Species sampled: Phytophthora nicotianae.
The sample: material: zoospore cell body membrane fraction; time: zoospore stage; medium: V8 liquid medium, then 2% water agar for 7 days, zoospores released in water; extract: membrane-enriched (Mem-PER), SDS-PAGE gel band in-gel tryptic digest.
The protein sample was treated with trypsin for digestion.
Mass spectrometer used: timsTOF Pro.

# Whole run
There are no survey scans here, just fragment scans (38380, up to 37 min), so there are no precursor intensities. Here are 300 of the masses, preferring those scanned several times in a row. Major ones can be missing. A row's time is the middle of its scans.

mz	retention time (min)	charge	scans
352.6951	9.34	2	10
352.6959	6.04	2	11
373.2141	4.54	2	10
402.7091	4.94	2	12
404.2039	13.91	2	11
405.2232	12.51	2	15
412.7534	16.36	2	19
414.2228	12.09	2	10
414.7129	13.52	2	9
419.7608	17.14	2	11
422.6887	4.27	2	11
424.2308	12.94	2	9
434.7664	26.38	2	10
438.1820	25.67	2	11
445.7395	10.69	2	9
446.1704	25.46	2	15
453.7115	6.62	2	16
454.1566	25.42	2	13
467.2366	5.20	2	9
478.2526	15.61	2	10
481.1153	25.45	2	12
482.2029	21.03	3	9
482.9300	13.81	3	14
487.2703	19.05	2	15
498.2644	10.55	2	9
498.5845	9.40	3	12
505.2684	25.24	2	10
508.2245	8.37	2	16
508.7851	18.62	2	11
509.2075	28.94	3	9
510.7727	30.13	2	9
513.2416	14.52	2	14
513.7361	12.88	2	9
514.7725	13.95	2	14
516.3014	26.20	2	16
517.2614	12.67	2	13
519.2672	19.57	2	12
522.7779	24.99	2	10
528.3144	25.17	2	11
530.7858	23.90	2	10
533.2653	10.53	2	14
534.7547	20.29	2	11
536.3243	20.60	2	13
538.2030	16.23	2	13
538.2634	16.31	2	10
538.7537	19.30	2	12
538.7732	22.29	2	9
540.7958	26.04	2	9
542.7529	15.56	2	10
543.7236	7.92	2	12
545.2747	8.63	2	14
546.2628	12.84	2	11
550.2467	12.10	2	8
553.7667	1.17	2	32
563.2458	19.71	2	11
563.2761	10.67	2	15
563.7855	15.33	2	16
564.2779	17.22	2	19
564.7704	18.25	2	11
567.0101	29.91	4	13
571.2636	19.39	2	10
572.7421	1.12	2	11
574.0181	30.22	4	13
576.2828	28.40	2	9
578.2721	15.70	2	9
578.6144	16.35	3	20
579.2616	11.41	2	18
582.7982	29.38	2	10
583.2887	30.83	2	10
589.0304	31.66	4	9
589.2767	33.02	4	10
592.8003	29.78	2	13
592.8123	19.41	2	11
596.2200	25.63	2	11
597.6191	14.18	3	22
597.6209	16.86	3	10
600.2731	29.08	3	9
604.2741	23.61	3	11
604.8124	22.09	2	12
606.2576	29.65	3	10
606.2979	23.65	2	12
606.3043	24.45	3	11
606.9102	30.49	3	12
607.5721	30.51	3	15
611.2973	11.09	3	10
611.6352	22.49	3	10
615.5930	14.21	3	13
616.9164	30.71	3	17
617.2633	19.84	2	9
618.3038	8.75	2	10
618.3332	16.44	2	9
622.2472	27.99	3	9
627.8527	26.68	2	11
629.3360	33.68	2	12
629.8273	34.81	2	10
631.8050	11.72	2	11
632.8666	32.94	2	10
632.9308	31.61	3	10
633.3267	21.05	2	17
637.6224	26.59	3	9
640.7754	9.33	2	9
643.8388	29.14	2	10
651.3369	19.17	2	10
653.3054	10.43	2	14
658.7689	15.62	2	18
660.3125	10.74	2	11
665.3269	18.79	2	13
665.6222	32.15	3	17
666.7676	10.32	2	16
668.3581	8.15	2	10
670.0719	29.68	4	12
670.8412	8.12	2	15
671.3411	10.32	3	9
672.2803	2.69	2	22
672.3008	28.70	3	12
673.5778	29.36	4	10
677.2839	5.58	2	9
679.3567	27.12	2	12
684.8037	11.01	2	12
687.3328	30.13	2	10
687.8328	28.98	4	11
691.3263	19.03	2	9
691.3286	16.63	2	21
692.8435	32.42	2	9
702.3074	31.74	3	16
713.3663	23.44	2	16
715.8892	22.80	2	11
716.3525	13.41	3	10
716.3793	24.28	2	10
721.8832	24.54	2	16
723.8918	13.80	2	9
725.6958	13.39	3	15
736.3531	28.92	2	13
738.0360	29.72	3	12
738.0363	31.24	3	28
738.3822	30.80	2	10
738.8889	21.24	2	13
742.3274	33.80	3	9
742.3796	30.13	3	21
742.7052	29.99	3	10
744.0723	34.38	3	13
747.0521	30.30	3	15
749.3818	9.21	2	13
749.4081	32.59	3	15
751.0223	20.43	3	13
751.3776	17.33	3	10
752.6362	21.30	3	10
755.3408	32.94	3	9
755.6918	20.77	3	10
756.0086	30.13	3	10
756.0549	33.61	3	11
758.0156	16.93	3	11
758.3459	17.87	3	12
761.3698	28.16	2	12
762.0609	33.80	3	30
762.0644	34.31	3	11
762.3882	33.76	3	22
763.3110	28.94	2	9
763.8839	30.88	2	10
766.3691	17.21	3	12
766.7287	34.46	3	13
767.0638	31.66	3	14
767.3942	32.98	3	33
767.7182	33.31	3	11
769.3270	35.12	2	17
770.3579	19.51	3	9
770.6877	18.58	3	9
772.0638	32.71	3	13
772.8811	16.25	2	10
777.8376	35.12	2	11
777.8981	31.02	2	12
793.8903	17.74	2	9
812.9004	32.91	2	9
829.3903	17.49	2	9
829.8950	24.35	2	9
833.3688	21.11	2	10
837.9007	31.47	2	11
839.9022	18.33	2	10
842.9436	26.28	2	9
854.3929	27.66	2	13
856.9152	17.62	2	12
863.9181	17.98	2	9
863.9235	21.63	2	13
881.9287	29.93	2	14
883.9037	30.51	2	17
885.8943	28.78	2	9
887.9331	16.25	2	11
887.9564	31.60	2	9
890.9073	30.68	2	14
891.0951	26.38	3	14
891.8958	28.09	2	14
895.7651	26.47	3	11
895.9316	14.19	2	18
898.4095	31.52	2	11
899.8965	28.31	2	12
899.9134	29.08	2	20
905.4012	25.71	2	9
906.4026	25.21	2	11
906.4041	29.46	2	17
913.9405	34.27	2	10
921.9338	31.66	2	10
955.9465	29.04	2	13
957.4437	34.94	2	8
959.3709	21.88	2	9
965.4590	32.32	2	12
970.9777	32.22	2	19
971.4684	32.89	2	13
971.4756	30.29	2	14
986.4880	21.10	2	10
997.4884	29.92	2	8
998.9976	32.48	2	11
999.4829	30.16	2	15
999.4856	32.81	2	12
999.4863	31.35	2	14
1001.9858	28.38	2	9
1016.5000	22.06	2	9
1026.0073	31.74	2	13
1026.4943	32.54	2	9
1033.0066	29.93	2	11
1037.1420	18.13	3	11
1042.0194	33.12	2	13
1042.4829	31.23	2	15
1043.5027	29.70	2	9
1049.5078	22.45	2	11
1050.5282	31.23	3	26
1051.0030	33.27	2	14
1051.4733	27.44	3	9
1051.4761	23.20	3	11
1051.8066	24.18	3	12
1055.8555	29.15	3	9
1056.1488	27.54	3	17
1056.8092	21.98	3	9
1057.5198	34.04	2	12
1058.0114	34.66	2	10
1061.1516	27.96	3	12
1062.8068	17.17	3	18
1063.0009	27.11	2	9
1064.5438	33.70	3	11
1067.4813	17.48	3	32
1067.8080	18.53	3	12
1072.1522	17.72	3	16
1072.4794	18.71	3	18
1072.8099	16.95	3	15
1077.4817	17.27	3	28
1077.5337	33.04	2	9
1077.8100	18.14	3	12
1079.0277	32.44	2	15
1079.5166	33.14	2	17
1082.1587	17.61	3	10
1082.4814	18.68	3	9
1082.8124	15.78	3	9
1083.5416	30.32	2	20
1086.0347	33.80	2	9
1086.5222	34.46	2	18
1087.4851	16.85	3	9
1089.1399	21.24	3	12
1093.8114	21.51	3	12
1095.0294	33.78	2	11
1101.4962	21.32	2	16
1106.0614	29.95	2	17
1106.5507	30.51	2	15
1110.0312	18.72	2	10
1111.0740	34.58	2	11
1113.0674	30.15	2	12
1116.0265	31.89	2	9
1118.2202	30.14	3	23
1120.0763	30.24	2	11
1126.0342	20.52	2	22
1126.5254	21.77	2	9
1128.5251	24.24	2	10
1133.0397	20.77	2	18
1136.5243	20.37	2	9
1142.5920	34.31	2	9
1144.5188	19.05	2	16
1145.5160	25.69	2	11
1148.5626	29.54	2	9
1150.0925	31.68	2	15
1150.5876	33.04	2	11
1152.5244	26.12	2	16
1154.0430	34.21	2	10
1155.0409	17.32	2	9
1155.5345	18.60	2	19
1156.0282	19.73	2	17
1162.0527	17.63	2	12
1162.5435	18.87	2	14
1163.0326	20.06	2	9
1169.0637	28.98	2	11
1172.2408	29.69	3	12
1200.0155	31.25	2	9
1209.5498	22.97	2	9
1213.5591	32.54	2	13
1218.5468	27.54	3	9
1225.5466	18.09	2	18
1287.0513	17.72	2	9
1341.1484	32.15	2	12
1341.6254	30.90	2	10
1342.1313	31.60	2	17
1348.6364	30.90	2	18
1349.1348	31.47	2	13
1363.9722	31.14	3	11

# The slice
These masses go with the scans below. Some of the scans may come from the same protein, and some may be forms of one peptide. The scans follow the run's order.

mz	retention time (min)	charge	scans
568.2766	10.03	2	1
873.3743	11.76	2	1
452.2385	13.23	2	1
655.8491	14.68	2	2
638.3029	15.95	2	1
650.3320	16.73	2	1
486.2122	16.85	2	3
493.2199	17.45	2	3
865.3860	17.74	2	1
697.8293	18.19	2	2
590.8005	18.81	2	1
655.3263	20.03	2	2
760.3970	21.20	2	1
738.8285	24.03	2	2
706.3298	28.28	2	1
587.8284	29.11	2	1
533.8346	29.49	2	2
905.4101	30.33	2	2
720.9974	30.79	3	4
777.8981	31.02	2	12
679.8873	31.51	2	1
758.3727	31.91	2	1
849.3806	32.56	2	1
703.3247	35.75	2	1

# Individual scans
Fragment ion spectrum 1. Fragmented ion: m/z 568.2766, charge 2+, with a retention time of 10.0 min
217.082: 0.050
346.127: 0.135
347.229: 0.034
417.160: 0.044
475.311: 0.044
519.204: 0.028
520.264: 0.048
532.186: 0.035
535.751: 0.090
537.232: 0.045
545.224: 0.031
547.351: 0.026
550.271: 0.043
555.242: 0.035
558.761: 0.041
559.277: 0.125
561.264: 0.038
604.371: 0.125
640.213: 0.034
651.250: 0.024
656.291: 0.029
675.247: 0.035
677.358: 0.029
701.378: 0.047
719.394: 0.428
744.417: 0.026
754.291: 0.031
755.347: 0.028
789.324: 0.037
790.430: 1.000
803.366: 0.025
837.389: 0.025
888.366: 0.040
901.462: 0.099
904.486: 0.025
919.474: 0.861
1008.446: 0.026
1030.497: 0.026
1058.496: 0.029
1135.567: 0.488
Sequence: SEEADGSIVTK
Estimated confidence: near certain
Alternative assignments: none close
Source protein: ABC transporter domain-containing protein (L917_20474, W2K0P8)
What each peak is:
- 217.082: b2
- 346.127: b3
- 347.229: y3
- 417.160: b4
- 532.186: b5
- 547.351: y5
- 559.277: precursor-H2O++
- 604.371: y6
- 701.378: y7-H2O
- 719.394: y7
- 789.324: b8
- 790.430: y8
- 901.462: y9-H2O
- 919.474: y9
- 1030.497: y10-H2O

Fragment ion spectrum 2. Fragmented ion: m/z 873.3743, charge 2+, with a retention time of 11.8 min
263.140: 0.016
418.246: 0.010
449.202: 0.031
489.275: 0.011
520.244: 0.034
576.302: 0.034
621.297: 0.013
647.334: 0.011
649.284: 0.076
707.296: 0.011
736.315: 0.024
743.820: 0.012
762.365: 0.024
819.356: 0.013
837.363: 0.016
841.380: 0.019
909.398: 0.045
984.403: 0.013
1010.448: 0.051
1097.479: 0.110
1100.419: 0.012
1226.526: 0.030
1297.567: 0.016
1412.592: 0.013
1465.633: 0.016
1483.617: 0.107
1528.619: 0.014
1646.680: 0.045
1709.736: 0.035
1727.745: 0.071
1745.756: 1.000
Sequence: VYADAESTM(+15.99)DASAAEAK
Estimated confidence: near certain
Alternative assignments: none close
Source protein: Uncharacterized protein (L914_16212, W2MLH1)
What each peak is:
- 263.140: b2
- 449.202: b4
- 489.275: y5
- 520.244: b5
- 576.302: y6
- 647.334: y7
- 649.284: b6
- 736.315: b7
- 762.365: y8
- 819.356: b8-H2O
- 837.363: b8
- 841.380: precursor-CH4SO++
- 909.398: y9
- 984.403: b9
- 1010.448: y10
- 1097.479: y11
- 1226.526: y12
- 1297.567: y13
- 1412.592: y14
- 1465.633: y15-H2O
- 1483.617: y15
- 1528.619: b15
- 1646.680: y16
- 1745.756: precursor

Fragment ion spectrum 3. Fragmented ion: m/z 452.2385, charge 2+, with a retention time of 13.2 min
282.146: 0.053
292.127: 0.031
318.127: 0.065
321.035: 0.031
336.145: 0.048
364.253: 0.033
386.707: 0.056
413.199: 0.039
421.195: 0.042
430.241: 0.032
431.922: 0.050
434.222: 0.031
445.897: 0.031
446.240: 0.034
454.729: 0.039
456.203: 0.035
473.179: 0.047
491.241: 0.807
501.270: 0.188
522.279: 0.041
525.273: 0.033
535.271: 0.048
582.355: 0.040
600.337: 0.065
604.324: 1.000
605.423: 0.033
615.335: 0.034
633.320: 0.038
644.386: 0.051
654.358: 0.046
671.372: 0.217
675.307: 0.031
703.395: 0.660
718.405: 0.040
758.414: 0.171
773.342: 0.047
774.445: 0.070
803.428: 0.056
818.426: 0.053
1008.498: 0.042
Sequence: EAVIGVC(+57.02)R
Estimated confidence: likely
Alternative assignments: none close
Source protein: Exportin-7-A (AM587_10002695, W2L9P4), if the peptide is right
What each peak is:
- 282.146: b3-H2O
- 318.127: y2-NH3
- 434.222: y3
- 491.241: y4
- 604.324: y5
- 703.395: y6

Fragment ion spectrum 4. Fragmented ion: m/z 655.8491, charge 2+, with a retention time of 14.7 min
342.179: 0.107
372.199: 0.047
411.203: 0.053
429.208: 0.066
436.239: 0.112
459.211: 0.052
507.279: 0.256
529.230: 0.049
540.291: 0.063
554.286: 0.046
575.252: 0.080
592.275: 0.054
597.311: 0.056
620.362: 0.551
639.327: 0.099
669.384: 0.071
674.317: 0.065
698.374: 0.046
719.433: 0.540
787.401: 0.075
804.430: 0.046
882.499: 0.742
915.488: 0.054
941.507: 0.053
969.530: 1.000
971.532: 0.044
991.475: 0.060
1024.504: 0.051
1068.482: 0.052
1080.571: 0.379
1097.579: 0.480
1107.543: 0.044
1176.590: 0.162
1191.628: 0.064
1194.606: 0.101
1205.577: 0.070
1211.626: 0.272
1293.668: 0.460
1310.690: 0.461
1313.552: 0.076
Sequence: VNQSYVIATSTK
Estimated confidence: near certain
Alternative assignments: none close
Source protein: 60S ribosomal protein L6 (AM587_10011660, A0A0W8D5A2)
What each peak is:
- 342.179: b3
- 411.203: b4-H2O
- 429.208: b4
- 436.239: y4
- 507.279: y5
- 540.291: y10-H2O++
- 575.252: b5-NH3
- 592.275: b5
- 597.311: y11-H2O++
- 620.362: y6
- 674.317: b6-NH3
- 719.433: y7
- 787.401: b7-NH3
- 804.430: b7
- 882.499: y8
- 969.530: y9
- 1080.571: y10-NH3
- 1097.579: y10
- 1194.606: y11-NH3
- 1211.626: y11

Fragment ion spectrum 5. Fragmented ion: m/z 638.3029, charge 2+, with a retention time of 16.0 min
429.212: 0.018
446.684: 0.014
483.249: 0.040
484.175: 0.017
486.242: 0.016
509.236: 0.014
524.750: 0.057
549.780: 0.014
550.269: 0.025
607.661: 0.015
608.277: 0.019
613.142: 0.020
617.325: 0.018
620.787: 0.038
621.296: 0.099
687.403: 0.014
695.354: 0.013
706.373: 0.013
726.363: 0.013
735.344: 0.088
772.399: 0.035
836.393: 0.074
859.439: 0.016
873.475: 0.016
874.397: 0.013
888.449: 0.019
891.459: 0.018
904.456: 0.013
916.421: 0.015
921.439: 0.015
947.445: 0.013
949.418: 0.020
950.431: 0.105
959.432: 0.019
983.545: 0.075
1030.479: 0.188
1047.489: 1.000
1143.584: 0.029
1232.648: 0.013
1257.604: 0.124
Sequence: DLPNTNADIM(+15.99)R
Estimated confidence: near certain
Alternative assignments: none close
Source protein: Uncharacterized protein (AM587_10009987, A0A0W8BWV4)
What each peak is:
- 550.269: y4
- 621.296: y5
- 735.344: y6
- 772.399: y7-CH4SO
- 836.393: y7
- 950.431: y8
- 1030.479: y9-NH3
- 1047.489: y9

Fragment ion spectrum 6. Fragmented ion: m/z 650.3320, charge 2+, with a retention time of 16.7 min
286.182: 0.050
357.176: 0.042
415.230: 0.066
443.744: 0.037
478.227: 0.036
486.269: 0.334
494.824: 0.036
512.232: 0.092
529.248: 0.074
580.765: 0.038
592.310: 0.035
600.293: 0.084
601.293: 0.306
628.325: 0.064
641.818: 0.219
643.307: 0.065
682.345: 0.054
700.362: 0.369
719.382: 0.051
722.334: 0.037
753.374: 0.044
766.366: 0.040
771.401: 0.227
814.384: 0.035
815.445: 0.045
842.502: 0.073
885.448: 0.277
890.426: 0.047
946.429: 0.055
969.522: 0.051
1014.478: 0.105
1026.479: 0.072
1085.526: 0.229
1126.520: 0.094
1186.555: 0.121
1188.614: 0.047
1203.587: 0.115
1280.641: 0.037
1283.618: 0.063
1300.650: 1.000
Sequence: ITAENAVDPDVR
Estimated confidence: near certain
Alternative assignments: none close
Source protein: 26S proteasome non-ATPase regulatory subunit 2 (AM587_10011045, A0A0W8C925)
What each peak is:
- 486.269: y4
- 512.232: b5-NH3
- 600.293: b6
- 601.293: y5
- 641.818: precursor-NH3++
- 682.345: b7-NH3
- 700.362: y6
- 753.374: y7-H2O
- 771.401: y7
- 814.384: b8
- 885.448: y8
- 1014.478: y9
- 1026.479: b10
- 1085.526: y10
- 1186.555: y11

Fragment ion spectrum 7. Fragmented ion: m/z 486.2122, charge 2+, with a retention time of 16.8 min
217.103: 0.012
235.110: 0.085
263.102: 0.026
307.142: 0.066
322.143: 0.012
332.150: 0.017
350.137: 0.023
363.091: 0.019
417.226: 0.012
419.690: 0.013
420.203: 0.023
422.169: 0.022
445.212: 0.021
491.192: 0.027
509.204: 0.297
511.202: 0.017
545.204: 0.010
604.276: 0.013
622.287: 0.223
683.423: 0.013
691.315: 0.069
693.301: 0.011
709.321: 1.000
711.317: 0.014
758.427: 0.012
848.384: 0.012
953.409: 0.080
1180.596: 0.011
Sequence: DFSISDC(+57.02)K
Estimated confidence: near certain
Alternative assignments: none close
Source protein: Uncharacterized protein (AM587_10009987, A0A0W8BWV4)
What each peak is:
- 235.110: a2
- 263.102: b2
- 307.142: y2
- 322.143: a3
- 350.137: b3
- 419.690: y7-H2O++
- 422.169: y3
- 445.212: b4-H2O
- 491.192: y4-H2O
- 509.204: y4
- 604.276: y5-H2O
- 622.287: y5
- 691.315: y6-H2O
- 709.321: y6

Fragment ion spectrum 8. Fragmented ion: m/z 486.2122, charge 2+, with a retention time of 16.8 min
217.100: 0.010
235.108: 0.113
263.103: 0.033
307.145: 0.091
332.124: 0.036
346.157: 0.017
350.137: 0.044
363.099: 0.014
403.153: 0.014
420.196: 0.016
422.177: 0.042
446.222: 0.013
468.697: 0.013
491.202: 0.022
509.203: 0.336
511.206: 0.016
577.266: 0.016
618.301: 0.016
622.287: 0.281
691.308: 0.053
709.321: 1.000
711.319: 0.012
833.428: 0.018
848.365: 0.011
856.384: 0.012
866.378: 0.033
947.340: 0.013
The same precursor as scan 7 and at about the same time. Shared peaks include that scan's b2, b3, y2, y3, y4, y5 and y6.
Sequence: DFSISDC(+57.02)K
Estimated confidence: near certain
Alternative assignments: none close
Source protein: Uncharacterized protein (AM587_10009987, A0A0W8BWV4)
What each peak is:
- 235.108: a2
- 263.103: b2
- 307.145: y2
- 332.124: b3-H2O
- 346.157: y6-H2O++
- 350.137: b3
- 363.099: internal SDC(+57.02)
- 422.177: y3
- 509.203: y4
- 622.287: y5
- 691.308: y6-H2O
- 709.321: y6
- 856.384: y7

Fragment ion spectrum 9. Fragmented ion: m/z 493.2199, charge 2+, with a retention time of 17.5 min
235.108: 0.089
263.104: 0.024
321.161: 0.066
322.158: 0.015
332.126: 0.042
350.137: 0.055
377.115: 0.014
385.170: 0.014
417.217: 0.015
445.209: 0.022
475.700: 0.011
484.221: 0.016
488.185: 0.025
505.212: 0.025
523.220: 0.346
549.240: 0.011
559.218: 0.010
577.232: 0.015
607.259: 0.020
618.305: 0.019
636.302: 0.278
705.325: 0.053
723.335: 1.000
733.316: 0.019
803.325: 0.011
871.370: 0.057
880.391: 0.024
Compared with scan 7, the neutral mass is about 14.02 Da heavier. Shared peaks include scan 7's b2 and b3. Shifted by that mass: that scan's y2 to 321.161, y4 to 523.220, y5 to 636.302, y6 to 723.335.
Sequence: DFSISDC(+71.04)K
Estimated confidence: likely
Alternative assignments: none close
Source protein: Uncharacterized protein (AM587_10009987, A0A0W8BWV4), if the peptide is right
What each peak is:
- 235.108: a2
- 263.104: b2
- 321.161: y2
- 332.126: b3-H2O
- 350.137: b3
- 377.115: internal SDC(+71.04)
- 445.209: b4-H2O
- 484.221: precursor-H2O++
- 505.212: y4-H2O
- 523.220: y4
- 636.302: y5
- 705.325: y6-H2O
- 723.335: y6

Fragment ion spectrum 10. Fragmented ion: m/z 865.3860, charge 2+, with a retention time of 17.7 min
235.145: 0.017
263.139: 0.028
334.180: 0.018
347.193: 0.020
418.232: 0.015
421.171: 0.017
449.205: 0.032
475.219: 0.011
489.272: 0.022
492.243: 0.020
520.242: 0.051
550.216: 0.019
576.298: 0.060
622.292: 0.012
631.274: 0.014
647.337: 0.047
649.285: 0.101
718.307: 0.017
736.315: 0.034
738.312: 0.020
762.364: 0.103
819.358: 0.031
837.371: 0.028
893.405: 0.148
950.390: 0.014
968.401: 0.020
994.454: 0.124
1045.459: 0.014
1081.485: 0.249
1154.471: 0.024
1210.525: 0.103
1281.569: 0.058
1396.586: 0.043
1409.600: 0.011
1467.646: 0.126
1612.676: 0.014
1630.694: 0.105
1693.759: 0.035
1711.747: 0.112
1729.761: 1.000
Compared with scan 2, the neutral mass is about 15.98 Da lighter. Shared peaks include scan 2's b5, b6, b7, b8, y5, y6, y7 and y8. Shifted by that mass: scan 2's y9 to 893.405, y10 to 994.454, y11 to 1081.485, y12 to 1210.525, y13 to 1281.569.
Sequence: VYADAESTMDASAAEAK
Estimated confidence: near certain
Alternative assignments: none close
Source protein: Uncharacterized protein (L914_16212, W2MLH1)
What each peak is:
- 235.145: a2
- 263.139: b2
- 334.180: b3
- 347.193: y3
- 418.232: y4
- 421.171: internal YADA
- 449.205: b4
- 489.272: y5
- 492.243: a5
- 520.242: b5
- 576.298: y6
- 631.274: b6-H2O
- 647.337: y7
- 649.285: b6
- 718.307: b7-H2O
- 736.315: b7
- 762.364: y8
- 819.358: b8-H2O
- 837.371: b8
- 893.405: y9
- 950.390: b9-H2O
- 968.401: b9
- 994.454: y10
- 1081.485: y11
- 1154.471: b11
- 1210.525: y12
- 1281.569: y13
- 1396.586: y14
- 1467.646: y15
- 1612.676: y16-H2O
- 1630.694: y16
- 1729.761: precursor

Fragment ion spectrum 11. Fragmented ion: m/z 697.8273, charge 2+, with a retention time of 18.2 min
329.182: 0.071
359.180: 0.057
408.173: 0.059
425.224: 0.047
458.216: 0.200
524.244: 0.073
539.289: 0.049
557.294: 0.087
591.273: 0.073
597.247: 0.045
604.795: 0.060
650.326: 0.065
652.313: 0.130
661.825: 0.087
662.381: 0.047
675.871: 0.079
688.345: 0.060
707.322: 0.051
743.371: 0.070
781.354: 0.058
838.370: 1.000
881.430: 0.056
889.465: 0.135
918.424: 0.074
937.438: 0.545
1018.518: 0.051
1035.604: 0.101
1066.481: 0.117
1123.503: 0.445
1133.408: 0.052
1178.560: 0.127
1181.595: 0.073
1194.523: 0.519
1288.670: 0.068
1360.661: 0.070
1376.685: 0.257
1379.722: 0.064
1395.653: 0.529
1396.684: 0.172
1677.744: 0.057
Sequence: SLAGEVGEEYNAR
Estimated confidence: near certain
Alternative assignments: none close
Source protein: 26S proteasome non-ATPase regulatory subunit 2 (AM587_10011045, A0A0W8C925)
What each peak is:
- 329.182: b4
- 557.294: b6
- 781.354: y6
- 838.370: y7
- 937.438: y8
- 1066.481: y9
- 1123.503: y10

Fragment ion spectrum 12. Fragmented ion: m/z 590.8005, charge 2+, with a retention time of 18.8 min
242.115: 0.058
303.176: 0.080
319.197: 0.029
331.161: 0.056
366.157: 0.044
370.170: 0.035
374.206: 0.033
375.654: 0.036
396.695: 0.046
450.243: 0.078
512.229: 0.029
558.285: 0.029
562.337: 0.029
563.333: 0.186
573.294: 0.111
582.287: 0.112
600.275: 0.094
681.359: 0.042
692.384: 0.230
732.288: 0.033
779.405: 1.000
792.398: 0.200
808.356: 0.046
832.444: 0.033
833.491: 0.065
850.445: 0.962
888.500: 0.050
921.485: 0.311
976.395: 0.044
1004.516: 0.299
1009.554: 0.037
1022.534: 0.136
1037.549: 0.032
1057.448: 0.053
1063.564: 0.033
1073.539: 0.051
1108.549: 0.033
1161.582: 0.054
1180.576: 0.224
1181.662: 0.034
Sequence: ASTAASEIFQR
Estimated confidence: near certain
Alternative assignments: none close
Source protein: Eukaryotic translation initiation factor 3 subunit A (L914_11299, W2N375)
What each peak is:
- 242.115: b3-H2O
- 303.176: y2
- 331.161: b4
- 450.243: y3
- 563.333: y4
- 582.287: precursor-NH3++
- 692.384: y5
- 779.405: y6
- 832.444: y7-H2O
- 850.445: y7
- 921.485: y8
- 1004.516: y9-H2O
- 1022.534: y9

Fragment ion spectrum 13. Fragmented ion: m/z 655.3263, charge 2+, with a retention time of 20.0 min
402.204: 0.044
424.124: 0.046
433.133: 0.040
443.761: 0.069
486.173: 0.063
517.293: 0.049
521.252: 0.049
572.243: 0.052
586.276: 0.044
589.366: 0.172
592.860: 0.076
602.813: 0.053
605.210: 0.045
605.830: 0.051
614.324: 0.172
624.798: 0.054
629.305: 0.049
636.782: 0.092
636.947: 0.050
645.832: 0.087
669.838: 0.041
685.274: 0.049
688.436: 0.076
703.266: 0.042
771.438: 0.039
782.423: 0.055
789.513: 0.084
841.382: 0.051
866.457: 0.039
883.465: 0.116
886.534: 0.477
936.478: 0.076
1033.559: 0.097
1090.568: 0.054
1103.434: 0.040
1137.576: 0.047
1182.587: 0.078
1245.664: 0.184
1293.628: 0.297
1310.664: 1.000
Sequence: unidentified

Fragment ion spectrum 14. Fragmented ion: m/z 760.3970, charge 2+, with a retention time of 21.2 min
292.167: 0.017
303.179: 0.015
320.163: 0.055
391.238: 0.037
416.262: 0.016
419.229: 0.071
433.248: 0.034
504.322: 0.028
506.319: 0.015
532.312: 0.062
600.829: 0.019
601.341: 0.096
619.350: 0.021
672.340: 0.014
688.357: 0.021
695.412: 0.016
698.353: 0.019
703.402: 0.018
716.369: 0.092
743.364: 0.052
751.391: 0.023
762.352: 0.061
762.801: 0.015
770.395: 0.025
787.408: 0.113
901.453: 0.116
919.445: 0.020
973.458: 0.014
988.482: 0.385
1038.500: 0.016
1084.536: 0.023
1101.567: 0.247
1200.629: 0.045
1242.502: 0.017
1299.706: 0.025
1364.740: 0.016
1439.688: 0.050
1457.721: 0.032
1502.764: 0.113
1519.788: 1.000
Sequence: YGVVISNADGQIQR
Estimated confidence: near certain
Alternative assignments: none close
Source protein: mannose-1-phosphate guanylyltransferase (AM587_10010093, W2H1Y2)
What each peak is:
- 292.167: a3
- 303.179: y2
- 320.163: b3
- 416.262: y3
- 419.229: b4
- 504.322: a5
- 532.312: b5
- 600.829: y11++
- 601.341: y5
- 619.350: b6
- 698.353: y6-H2O
- 716.369: y6
- 751.391: precursor-H2O++
- 787.408: y7
- 901.453: y8
- 919.445: b9
- 988.482: y9
- 1084.536: y10-NH3
- 1101.567: y10
- 1200.629: y11
- 1299.706: y12
- 1519.788: precursor

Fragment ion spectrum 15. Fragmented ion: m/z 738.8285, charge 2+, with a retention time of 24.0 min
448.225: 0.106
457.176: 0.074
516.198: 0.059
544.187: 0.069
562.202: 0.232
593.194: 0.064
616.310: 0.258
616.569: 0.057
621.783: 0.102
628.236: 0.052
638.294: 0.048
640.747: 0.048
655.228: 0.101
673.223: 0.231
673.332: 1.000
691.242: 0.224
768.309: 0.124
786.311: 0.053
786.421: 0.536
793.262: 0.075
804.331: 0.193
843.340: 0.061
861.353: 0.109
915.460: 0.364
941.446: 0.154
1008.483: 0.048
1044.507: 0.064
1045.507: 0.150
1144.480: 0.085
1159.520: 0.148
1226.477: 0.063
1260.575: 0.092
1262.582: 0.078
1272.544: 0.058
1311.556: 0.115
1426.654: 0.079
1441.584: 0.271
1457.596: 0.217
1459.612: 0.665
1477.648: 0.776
Sequence: ESTDEELGPADWK
Estimated confidence: near certain
Alternative assignments: none close
Source protein: Carbonic anhydrase (L914_19870, W2MBA7)
What each peak is:
- 448.225: y3
- 544.187: b5-H2O
- 562.202: b5
- 616.310: y5
- 621.783: y11-H2O++
- 673.223: b6-H2O
- 673.332: y6
- 691.242: b6
- 786.311: b7-H2O
- 786.421: y7
- 804.331: b7
- 843.340: b8-H2O
- 861.353: b8
- 915.460: y8
- 1044.507: y9
- 1144.480: b11
- 1159.520: y10
- 1260.575: y11

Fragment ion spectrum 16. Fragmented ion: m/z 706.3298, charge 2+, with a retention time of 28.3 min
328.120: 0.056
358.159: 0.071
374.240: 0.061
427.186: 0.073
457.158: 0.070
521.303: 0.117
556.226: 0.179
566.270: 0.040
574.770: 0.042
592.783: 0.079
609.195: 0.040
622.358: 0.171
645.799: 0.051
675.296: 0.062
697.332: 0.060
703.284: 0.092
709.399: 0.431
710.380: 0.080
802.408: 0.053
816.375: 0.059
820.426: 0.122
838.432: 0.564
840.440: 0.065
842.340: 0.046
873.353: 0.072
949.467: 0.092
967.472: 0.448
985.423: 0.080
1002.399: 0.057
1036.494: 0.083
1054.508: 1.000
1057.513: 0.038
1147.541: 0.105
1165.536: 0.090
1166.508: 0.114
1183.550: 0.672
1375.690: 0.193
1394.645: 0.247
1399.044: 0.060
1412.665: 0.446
Sequence: DLESEESTFNLK
Estimated confidence: near certain
Alternative assignments: none close
Source protein: Carbonic anhydrase (L914_19870, W2MBA7)
What each peak is:
- 358.159: b3
- 374.240: y3
- 427.186: b4-H2O
- 521.303: y4
- 556.226: b5-H2O
- 622.358: y5
- 697.332: precursor-H2O++
- 703.284: b6
- 709.399: y6
- 820.426: y7-H2O
- 838.432: y7
- 873.353: b8-H2O
- 949.467: y8-H2O
- 967.472: y8
- 1036.494: y9-H2O
- 1054.508: y9
- 1165.536: y10-H2O
- 1166.508: y10-NH3
- 1183.550: y10

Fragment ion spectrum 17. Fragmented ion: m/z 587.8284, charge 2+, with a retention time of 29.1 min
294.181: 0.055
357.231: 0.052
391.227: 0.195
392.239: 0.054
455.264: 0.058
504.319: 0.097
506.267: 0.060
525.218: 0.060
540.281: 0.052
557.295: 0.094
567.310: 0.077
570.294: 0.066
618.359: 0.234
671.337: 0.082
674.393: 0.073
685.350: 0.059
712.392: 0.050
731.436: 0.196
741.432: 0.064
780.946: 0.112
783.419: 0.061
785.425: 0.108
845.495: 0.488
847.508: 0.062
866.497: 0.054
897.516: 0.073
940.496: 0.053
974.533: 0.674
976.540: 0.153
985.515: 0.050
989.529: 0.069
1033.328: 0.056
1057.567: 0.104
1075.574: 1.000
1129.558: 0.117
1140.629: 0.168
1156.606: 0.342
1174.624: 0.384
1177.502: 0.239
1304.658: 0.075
Sequence: VTENINLPFK
Estimated confidence: near certain
Alternative assignments: none close
Source protein: MHD domain-containing protein (L914_00285, W2JXT8)
What each peak is:
- 294.181: y2
- 391.227: y3
- 455.264: internal NINL
- 504.319: y4
- 557.295: b5
- 618.359: y5
- 671.337: b6
- 731.436: y6
- 845.495: y7
- 974.533: y8
- 1057.567: y9-H2O
- 1075.574: y9

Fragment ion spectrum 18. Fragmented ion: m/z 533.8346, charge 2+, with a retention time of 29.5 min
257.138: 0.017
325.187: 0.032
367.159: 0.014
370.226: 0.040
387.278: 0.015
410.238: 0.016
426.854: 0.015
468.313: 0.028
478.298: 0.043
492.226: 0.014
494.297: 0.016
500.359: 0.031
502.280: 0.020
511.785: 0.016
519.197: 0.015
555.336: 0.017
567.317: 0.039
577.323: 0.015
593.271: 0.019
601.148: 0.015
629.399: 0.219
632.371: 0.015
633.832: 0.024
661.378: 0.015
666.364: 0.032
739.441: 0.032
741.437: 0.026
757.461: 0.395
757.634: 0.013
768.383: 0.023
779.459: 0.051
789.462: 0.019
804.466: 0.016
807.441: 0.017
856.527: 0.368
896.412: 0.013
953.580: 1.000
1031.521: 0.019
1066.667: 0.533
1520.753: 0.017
Sequence: IPVQELVLR
Estimated confidence: near certain
Alternative assignments: none close
Source protein: Glucose-6-phosphate 1-dehydrogenase (L914_14112, W2MTX2)
What each peak is:
- 325.187: internal PVQ
- 370.226: y6-H2O++
- 387.278: y3
- 500.359: y4
- 567.317: b5
- 629.399: y5
- 739.441: y6-H2O
- 757.461: y6
- 779.459: b7
- 856.527: y7
- 953.580: y8
- 1066.667: precursor

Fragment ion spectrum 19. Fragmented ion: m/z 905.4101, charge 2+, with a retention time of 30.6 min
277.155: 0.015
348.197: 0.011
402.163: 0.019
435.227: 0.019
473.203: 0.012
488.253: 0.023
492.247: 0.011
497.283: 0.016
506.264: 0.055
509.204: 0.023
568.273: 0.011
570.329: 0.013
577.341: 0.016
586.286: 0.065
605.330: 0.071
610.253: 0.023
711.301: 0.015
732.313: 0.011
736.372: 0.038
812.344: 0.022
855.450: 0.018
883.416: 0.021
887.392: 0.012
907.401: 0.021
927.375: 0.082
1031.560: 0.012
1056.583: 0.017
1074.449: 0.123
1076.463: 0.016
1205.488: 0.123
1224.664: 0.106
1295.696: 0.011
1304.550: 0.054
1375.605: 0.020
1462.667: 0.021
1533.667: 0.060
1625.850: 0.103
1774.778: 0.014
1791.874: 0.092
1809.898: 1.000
Sequence: no reliable match

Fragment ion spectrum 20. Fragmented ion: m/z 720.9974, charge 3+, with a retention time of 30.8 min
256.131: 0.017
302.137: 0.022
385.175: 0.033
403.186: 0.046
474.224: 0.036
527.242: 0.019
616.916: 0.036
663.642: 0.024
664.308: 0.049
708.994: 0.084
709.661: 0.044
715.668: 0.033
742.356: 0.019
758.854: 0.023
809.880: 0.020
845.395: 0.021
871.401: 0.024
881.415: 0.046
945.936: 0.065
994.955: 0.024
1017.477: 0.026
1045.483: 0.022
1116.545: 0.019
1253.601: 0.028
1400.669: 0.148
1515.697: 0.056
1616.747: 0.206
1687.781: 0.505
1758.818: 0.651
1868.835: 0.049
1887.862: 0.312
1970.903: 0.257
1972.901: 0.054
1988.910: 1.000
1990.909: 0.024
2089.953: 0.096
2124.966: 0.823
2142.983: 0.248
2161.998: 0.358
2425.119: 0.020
Sequence: ATTEAATDFHVEC(+57.02)VFTYAK
Estimated confidence: near certain
Alternative assignments: none close
Source protein: Uncharacterized protein (AM587_10009987, A0A0W8BWV4)
What each peak is:
- 256.131: b3-H2O
- 302.137: internal TEA
- 385.175: b4-H2O
- 403.186: b4
- 474.224: b5
- 527.242: b6-H2O
- 663.642: y17+++
- 871.401: y7-NH3
- 994.955: y17++
- 1017.477: y8
- 1045.483: y18++
- 1116.545: y9
- 1253.601: y10
- 1400.669: y11
- 1515.697: y12
- 1616.747: y13
- 1687.781: y14
- 1758.818: y15
- 1887.862: y16
- 1970.903: y17-H2O
- 1988.910: y17
- 2089.953: y18

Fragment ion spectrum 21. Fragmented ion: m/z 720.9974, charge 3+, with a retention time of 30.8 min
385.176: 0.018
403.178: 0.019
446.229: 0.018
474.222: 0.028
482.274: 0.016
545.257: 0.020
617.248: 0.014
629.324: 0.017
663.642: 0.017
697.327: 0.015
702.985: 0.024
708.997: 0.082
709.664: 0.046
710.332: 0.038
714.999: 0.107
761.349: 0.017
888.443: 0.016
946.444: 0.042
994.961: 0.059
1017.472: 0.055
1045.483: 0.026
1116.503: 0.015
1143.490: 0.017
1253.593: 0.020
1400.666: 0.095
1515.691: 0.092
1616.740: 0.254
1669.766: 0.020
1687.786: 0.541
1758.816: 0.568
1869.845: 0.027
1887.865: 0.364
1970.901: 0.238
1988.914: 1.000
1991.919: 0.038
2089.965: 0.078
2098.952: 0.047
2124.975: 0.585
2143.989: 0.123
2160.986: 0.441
The same precursor as scan 20 and at about the same time. Shared peaks include that scan's y14, y15, y16, y17, y17++, y17+++, y18 and y18++.
Sequence: ATTEAATDFHVEC(+57.02)VFTYAK
Estimated confidence: near certain
Alternative assignments: none close
Source protein: Uncharacterized protein (AM587_10009987, A0A0W8BWV4)
What each peak is:
- 385.176: b4-H2O
- 403.178: b4
- 474.222: b5
- 545.257: b6
- 629.324: y5
- 663.642: y17+++
- 697.327: y18+++
- 714.999: precursor-H2O+++
- 888.443: y7
- 994.961: y17++
- 1017.472: y8
- 1045.483: y18++
- 1253.593: y10
- 1400.666: y11
- 1515.691: y12
- 1616.740: y13
- 1669.766: y14-H2O
- 1687.786: y14
- 1758.816: y15
- 1869.845: y16-H2O
- 1887.865: y16
- 1970.901: y17-H2O
- 1988.914: y17
- 2089.965: y18
- 2160.986: precursor

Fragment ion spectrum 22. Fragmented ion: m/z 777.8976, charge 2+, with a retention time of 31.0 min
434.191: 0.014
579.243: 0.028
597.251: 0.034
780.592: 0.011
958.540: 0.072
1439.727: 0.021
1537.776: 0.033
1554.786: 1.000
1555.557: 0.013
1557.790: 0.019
Sequence: unknown

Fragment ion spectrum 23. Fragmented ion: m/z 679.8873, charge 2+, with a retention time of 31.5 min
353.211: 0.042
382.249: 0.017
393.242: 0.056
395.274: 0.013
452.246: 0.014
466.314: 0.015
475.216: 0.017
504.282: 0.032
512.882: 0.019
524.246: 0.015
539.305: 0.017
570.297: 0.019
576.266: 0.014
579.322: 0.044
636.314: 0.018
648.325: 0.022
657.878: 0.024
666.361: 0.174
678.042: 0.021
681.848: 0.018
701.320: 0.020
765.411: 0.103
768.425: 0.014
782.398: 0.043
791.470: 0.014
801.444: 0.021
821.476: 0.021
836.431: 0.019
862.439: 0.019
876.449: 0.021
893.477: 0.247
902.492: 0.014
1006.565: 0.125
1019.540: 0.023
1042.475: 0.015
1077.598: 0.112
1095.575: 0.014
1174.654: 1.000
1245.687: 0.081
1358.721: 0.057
Sequence: LAPAIQVSADFVK
Estimated confidence: near certain
Alternative assignments: none close
Source protein: Eukaryotic translation initiation factor 3 subunit A (L914_11299, W2N375)
What each peak is:
- 539.305: y10++
- 579.322: y5
- 648.325: y6-H2O
- 765.411: y7
- 876.449: y8-NH3
- 893.477: y8
- 1006.565: y9
- 1077.598: y10
- 1095.575: b11-H2O
- 1174.654: y11
- 1245.687: y12

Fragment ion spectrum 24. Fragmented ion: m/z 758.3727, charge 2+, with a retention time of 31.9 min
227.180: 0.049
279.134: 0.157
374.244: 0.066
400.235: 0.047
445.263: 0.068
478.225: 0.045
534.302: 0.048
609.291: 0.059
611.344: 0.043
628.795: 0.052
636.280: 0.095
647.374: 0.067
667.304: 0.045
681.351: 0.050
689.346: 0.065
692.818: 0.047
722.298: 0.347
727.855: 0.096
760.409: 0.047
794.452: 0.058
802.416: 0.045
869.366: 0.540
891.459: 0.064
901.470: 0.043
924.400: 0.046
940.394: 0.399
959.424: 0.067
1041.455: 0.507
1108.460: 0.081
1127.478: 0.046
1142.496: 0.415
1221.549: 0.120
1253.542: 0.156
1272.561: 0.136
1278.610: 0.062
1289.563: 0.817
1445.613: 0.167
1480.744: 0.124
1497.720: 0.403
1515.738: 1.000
Sequence: LIFTTAFDESSER
Estimated confidence: near certain
Alternative assignments: none close
Source protein: Exportin-7-A (AM587_10002695, W2L9P4)
What each peak is:
- 374.244: b3
- 478.225: y4
- 636.280: y11-H2O++
- 647.374: b6
- 692.818: y12-H2O++
- 722.298: y6
- 794.452: b7
- 869.366: y7
- 891.459: b8-H2O
- 940.394: y8
- 1041.455: y9
- 1142.496: y10
- 1272.561: y11-NH3
- 1289.563: y11
- 1515.738: precursor

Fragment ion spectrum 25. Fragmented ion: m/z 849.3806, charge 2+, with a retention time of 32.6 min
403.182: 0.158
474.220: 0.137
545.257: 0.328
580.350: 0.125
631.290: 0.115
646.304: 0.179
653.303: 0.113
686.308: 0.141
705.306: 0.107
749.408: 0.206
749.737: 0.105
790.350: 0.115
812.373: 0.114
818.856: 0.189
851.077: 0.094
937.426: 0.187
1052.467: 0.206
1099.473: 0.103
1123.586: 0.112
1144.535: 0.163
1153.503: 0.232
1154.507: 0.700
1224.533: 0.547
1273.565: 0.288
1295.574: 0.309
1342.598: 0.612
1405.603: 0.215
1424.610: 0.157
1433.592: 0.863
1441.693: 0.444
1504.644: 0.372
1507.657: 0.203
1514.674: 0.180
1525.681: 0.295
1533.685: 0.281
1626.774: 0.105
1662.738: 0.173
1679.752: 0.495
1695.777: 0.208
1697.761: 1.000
Against scan 20, the neutral mass is about 463.22 Da lighter. Shared peaks include that scan's b4 and b5. Moved by the same mass: that scan's y11 to 937.426 (y7 here), y12 to 1052.467 (y8 here), y13 to 1153.503 (y9 here), y14 to 1224.533 (y10 here), y15 to 1295.574 (y11 here).
Sequence: ATTEAATDFHVEC(+57.02)VF
Estimated confidence: near certain
Alternative assignments: none close
Source protein: Uncharacterized protein (AM587_10009987, A0A0W8BWV4)
What each peak is:
- 403.182: b4
- 474.220: b5
- 545.257: b6
- 646.304: b7
- 653.303: y5
- 790.350: y6
- 937.426: y7
- 1052.467: y8
- 1144.535: b11
- 1153.503: y9
- 1224.533: y10
- 1273.565: b12
- 1295.574: y11
- 1405.603: a13
- 1424.610: y12
- 1433.592: b13
- 1507.657: y13-H2O
- 1514.674: b14-H2O
- 1525.681: y13

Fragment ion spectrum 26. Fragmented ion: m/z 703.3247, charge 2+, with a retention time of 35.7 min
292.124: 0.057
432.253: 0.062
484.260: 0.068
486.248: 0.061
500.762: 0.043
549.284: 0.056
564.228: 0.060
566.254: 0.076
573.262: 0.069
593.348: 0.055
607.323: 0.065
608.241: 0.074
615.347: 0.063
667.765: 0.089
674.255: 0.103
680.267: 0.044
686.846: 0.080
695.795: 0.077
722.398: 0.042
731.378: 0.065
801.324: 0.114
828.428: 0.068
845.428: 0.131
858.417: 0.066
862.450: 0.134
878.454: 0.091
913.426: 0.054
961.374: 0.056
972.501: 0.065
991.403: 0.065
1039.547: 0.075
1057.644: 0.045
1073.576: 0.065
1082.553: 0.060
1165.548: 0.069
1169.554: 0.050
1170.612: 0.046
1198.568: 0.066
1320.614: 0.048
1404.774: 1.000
Sequence: not identified

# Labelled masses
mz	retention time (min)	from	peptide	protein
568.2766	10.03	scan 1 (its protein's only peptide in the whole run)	SEEADGSIVTK	ABC transporter domain-containing protein (W2K0P8) (rests on one peptide)
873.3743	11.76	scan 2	VYADAESTM(+15.99)DASAAEAK	Uncharacterized protein (W2MLH1)
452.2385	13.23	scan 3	EAVIGVC(+57.02)R (uncertain)	Exportin-7-A (W2L9P4), if the peptide is right
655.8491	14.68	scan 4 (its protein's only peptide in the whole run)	VNQSYVIATSTK	60S ribosomal protein L6 (A0A0W8D5A2) (rests on one peptide)
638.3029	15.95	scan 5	DLPNTNADIM(+15.99)R	Uncharacterized protein (A0A0W8BWV4)
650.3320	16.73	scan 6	ITAENAVDPDVR	26S proteasome non-ATPase regulatory subunit 2 (A0A0W8C925)
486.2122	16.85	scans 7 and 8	DFSISDC(+57.02)K	Uncharacterized protein (A0A0W8BWV4)
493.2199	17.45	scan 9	DFSISDC(+71.04)K (uncertain)	Uncharacterized protein (A0A0W8BWV4), if the peptide is right
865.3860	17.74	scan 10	VYADAESTMDASAAEAK	Uncharacterized protein (W2MLH1)
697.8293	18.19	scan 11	SLAGEVGEEYNAR	26S proteasome non-ATPase regulatory subunit 2 (A0A0W8C925)
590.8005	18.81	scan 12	ASTAASEIFQR	Eukaryotic translation initiation factor 3 subunit A (W2N375)
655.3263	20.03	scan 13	unlabelled	-
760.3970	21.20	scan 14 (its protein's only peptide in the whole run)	YGVVISNADGQIQR	mannose-1-phosphate guanylyltransferase (W2H1Y2) (rests on one peptide)
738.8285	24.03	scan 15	ESTDEELGPADWK	Carbonic anhydrase (W2MBA7)
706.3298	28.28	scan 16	DLESEESTFNLK	Carbonic anhydrase (W2MBA7)
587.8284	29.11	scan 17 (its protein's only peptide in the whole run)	VTENINLPFK	MHD domain-containing protein (W2JXT8) (rests on one peptide)
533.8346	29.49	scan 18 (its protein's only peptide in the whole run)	IPVQELVLR	Glucose-6-phosphate 1-dehydrogenase (W2MTX2) (rests on one peptide)
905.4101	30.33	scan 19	unlabelled	-
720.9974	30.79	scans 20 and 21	ATTEAATDFHVEC(+57.02)VFTYAK	Uncharacterized protein (A0A0W8BWV4)
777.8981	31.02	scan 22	unlabelled	-
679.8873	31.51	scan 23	LAPAIQVSADFVK	Eukaryotic translation initiation factor 3 subunit A (W2N375)
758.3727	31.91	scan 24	LIFTTAFDESSER	Exportin-7-A (W2L9P4)
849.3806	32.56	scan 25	ATTEAATDFHVEC(+57.02)VF	Uncharacterized protein (A0A0W8BWV4)
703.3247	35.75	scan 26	unlabelled	-

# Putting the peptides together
- Scans 5, 7, 8, 20, 21 and 25: 4 peptides of Uncharacterized protein (AM587_10009987, A0A0W8BWV4). These scans cover residues 940-958, 971-978 and 1043-1053 of its 1125 residues. Scan 9 may belong here too.
- Scans 6 and 11: 2 peptides of 26S proteasome non-ATPase regulatory subunit 2 (AM587_10011045, A0A0W8C925). These scans cover residues 160-184 of its 1374 residues.
- Scans 12 and 23: 2 peptides of Eukaryotic translation initiation factor 3 subunit A (L914_11299, W2N375). These scans cover residues 428-438 and 810-822 of its 1146 residues.
- Scans 15 and 16: 2 peptides of Carbonic anhydrase (L914_19870, W2MBA7). These scans cover residues 30-42 and 177-188 of its 272 residues.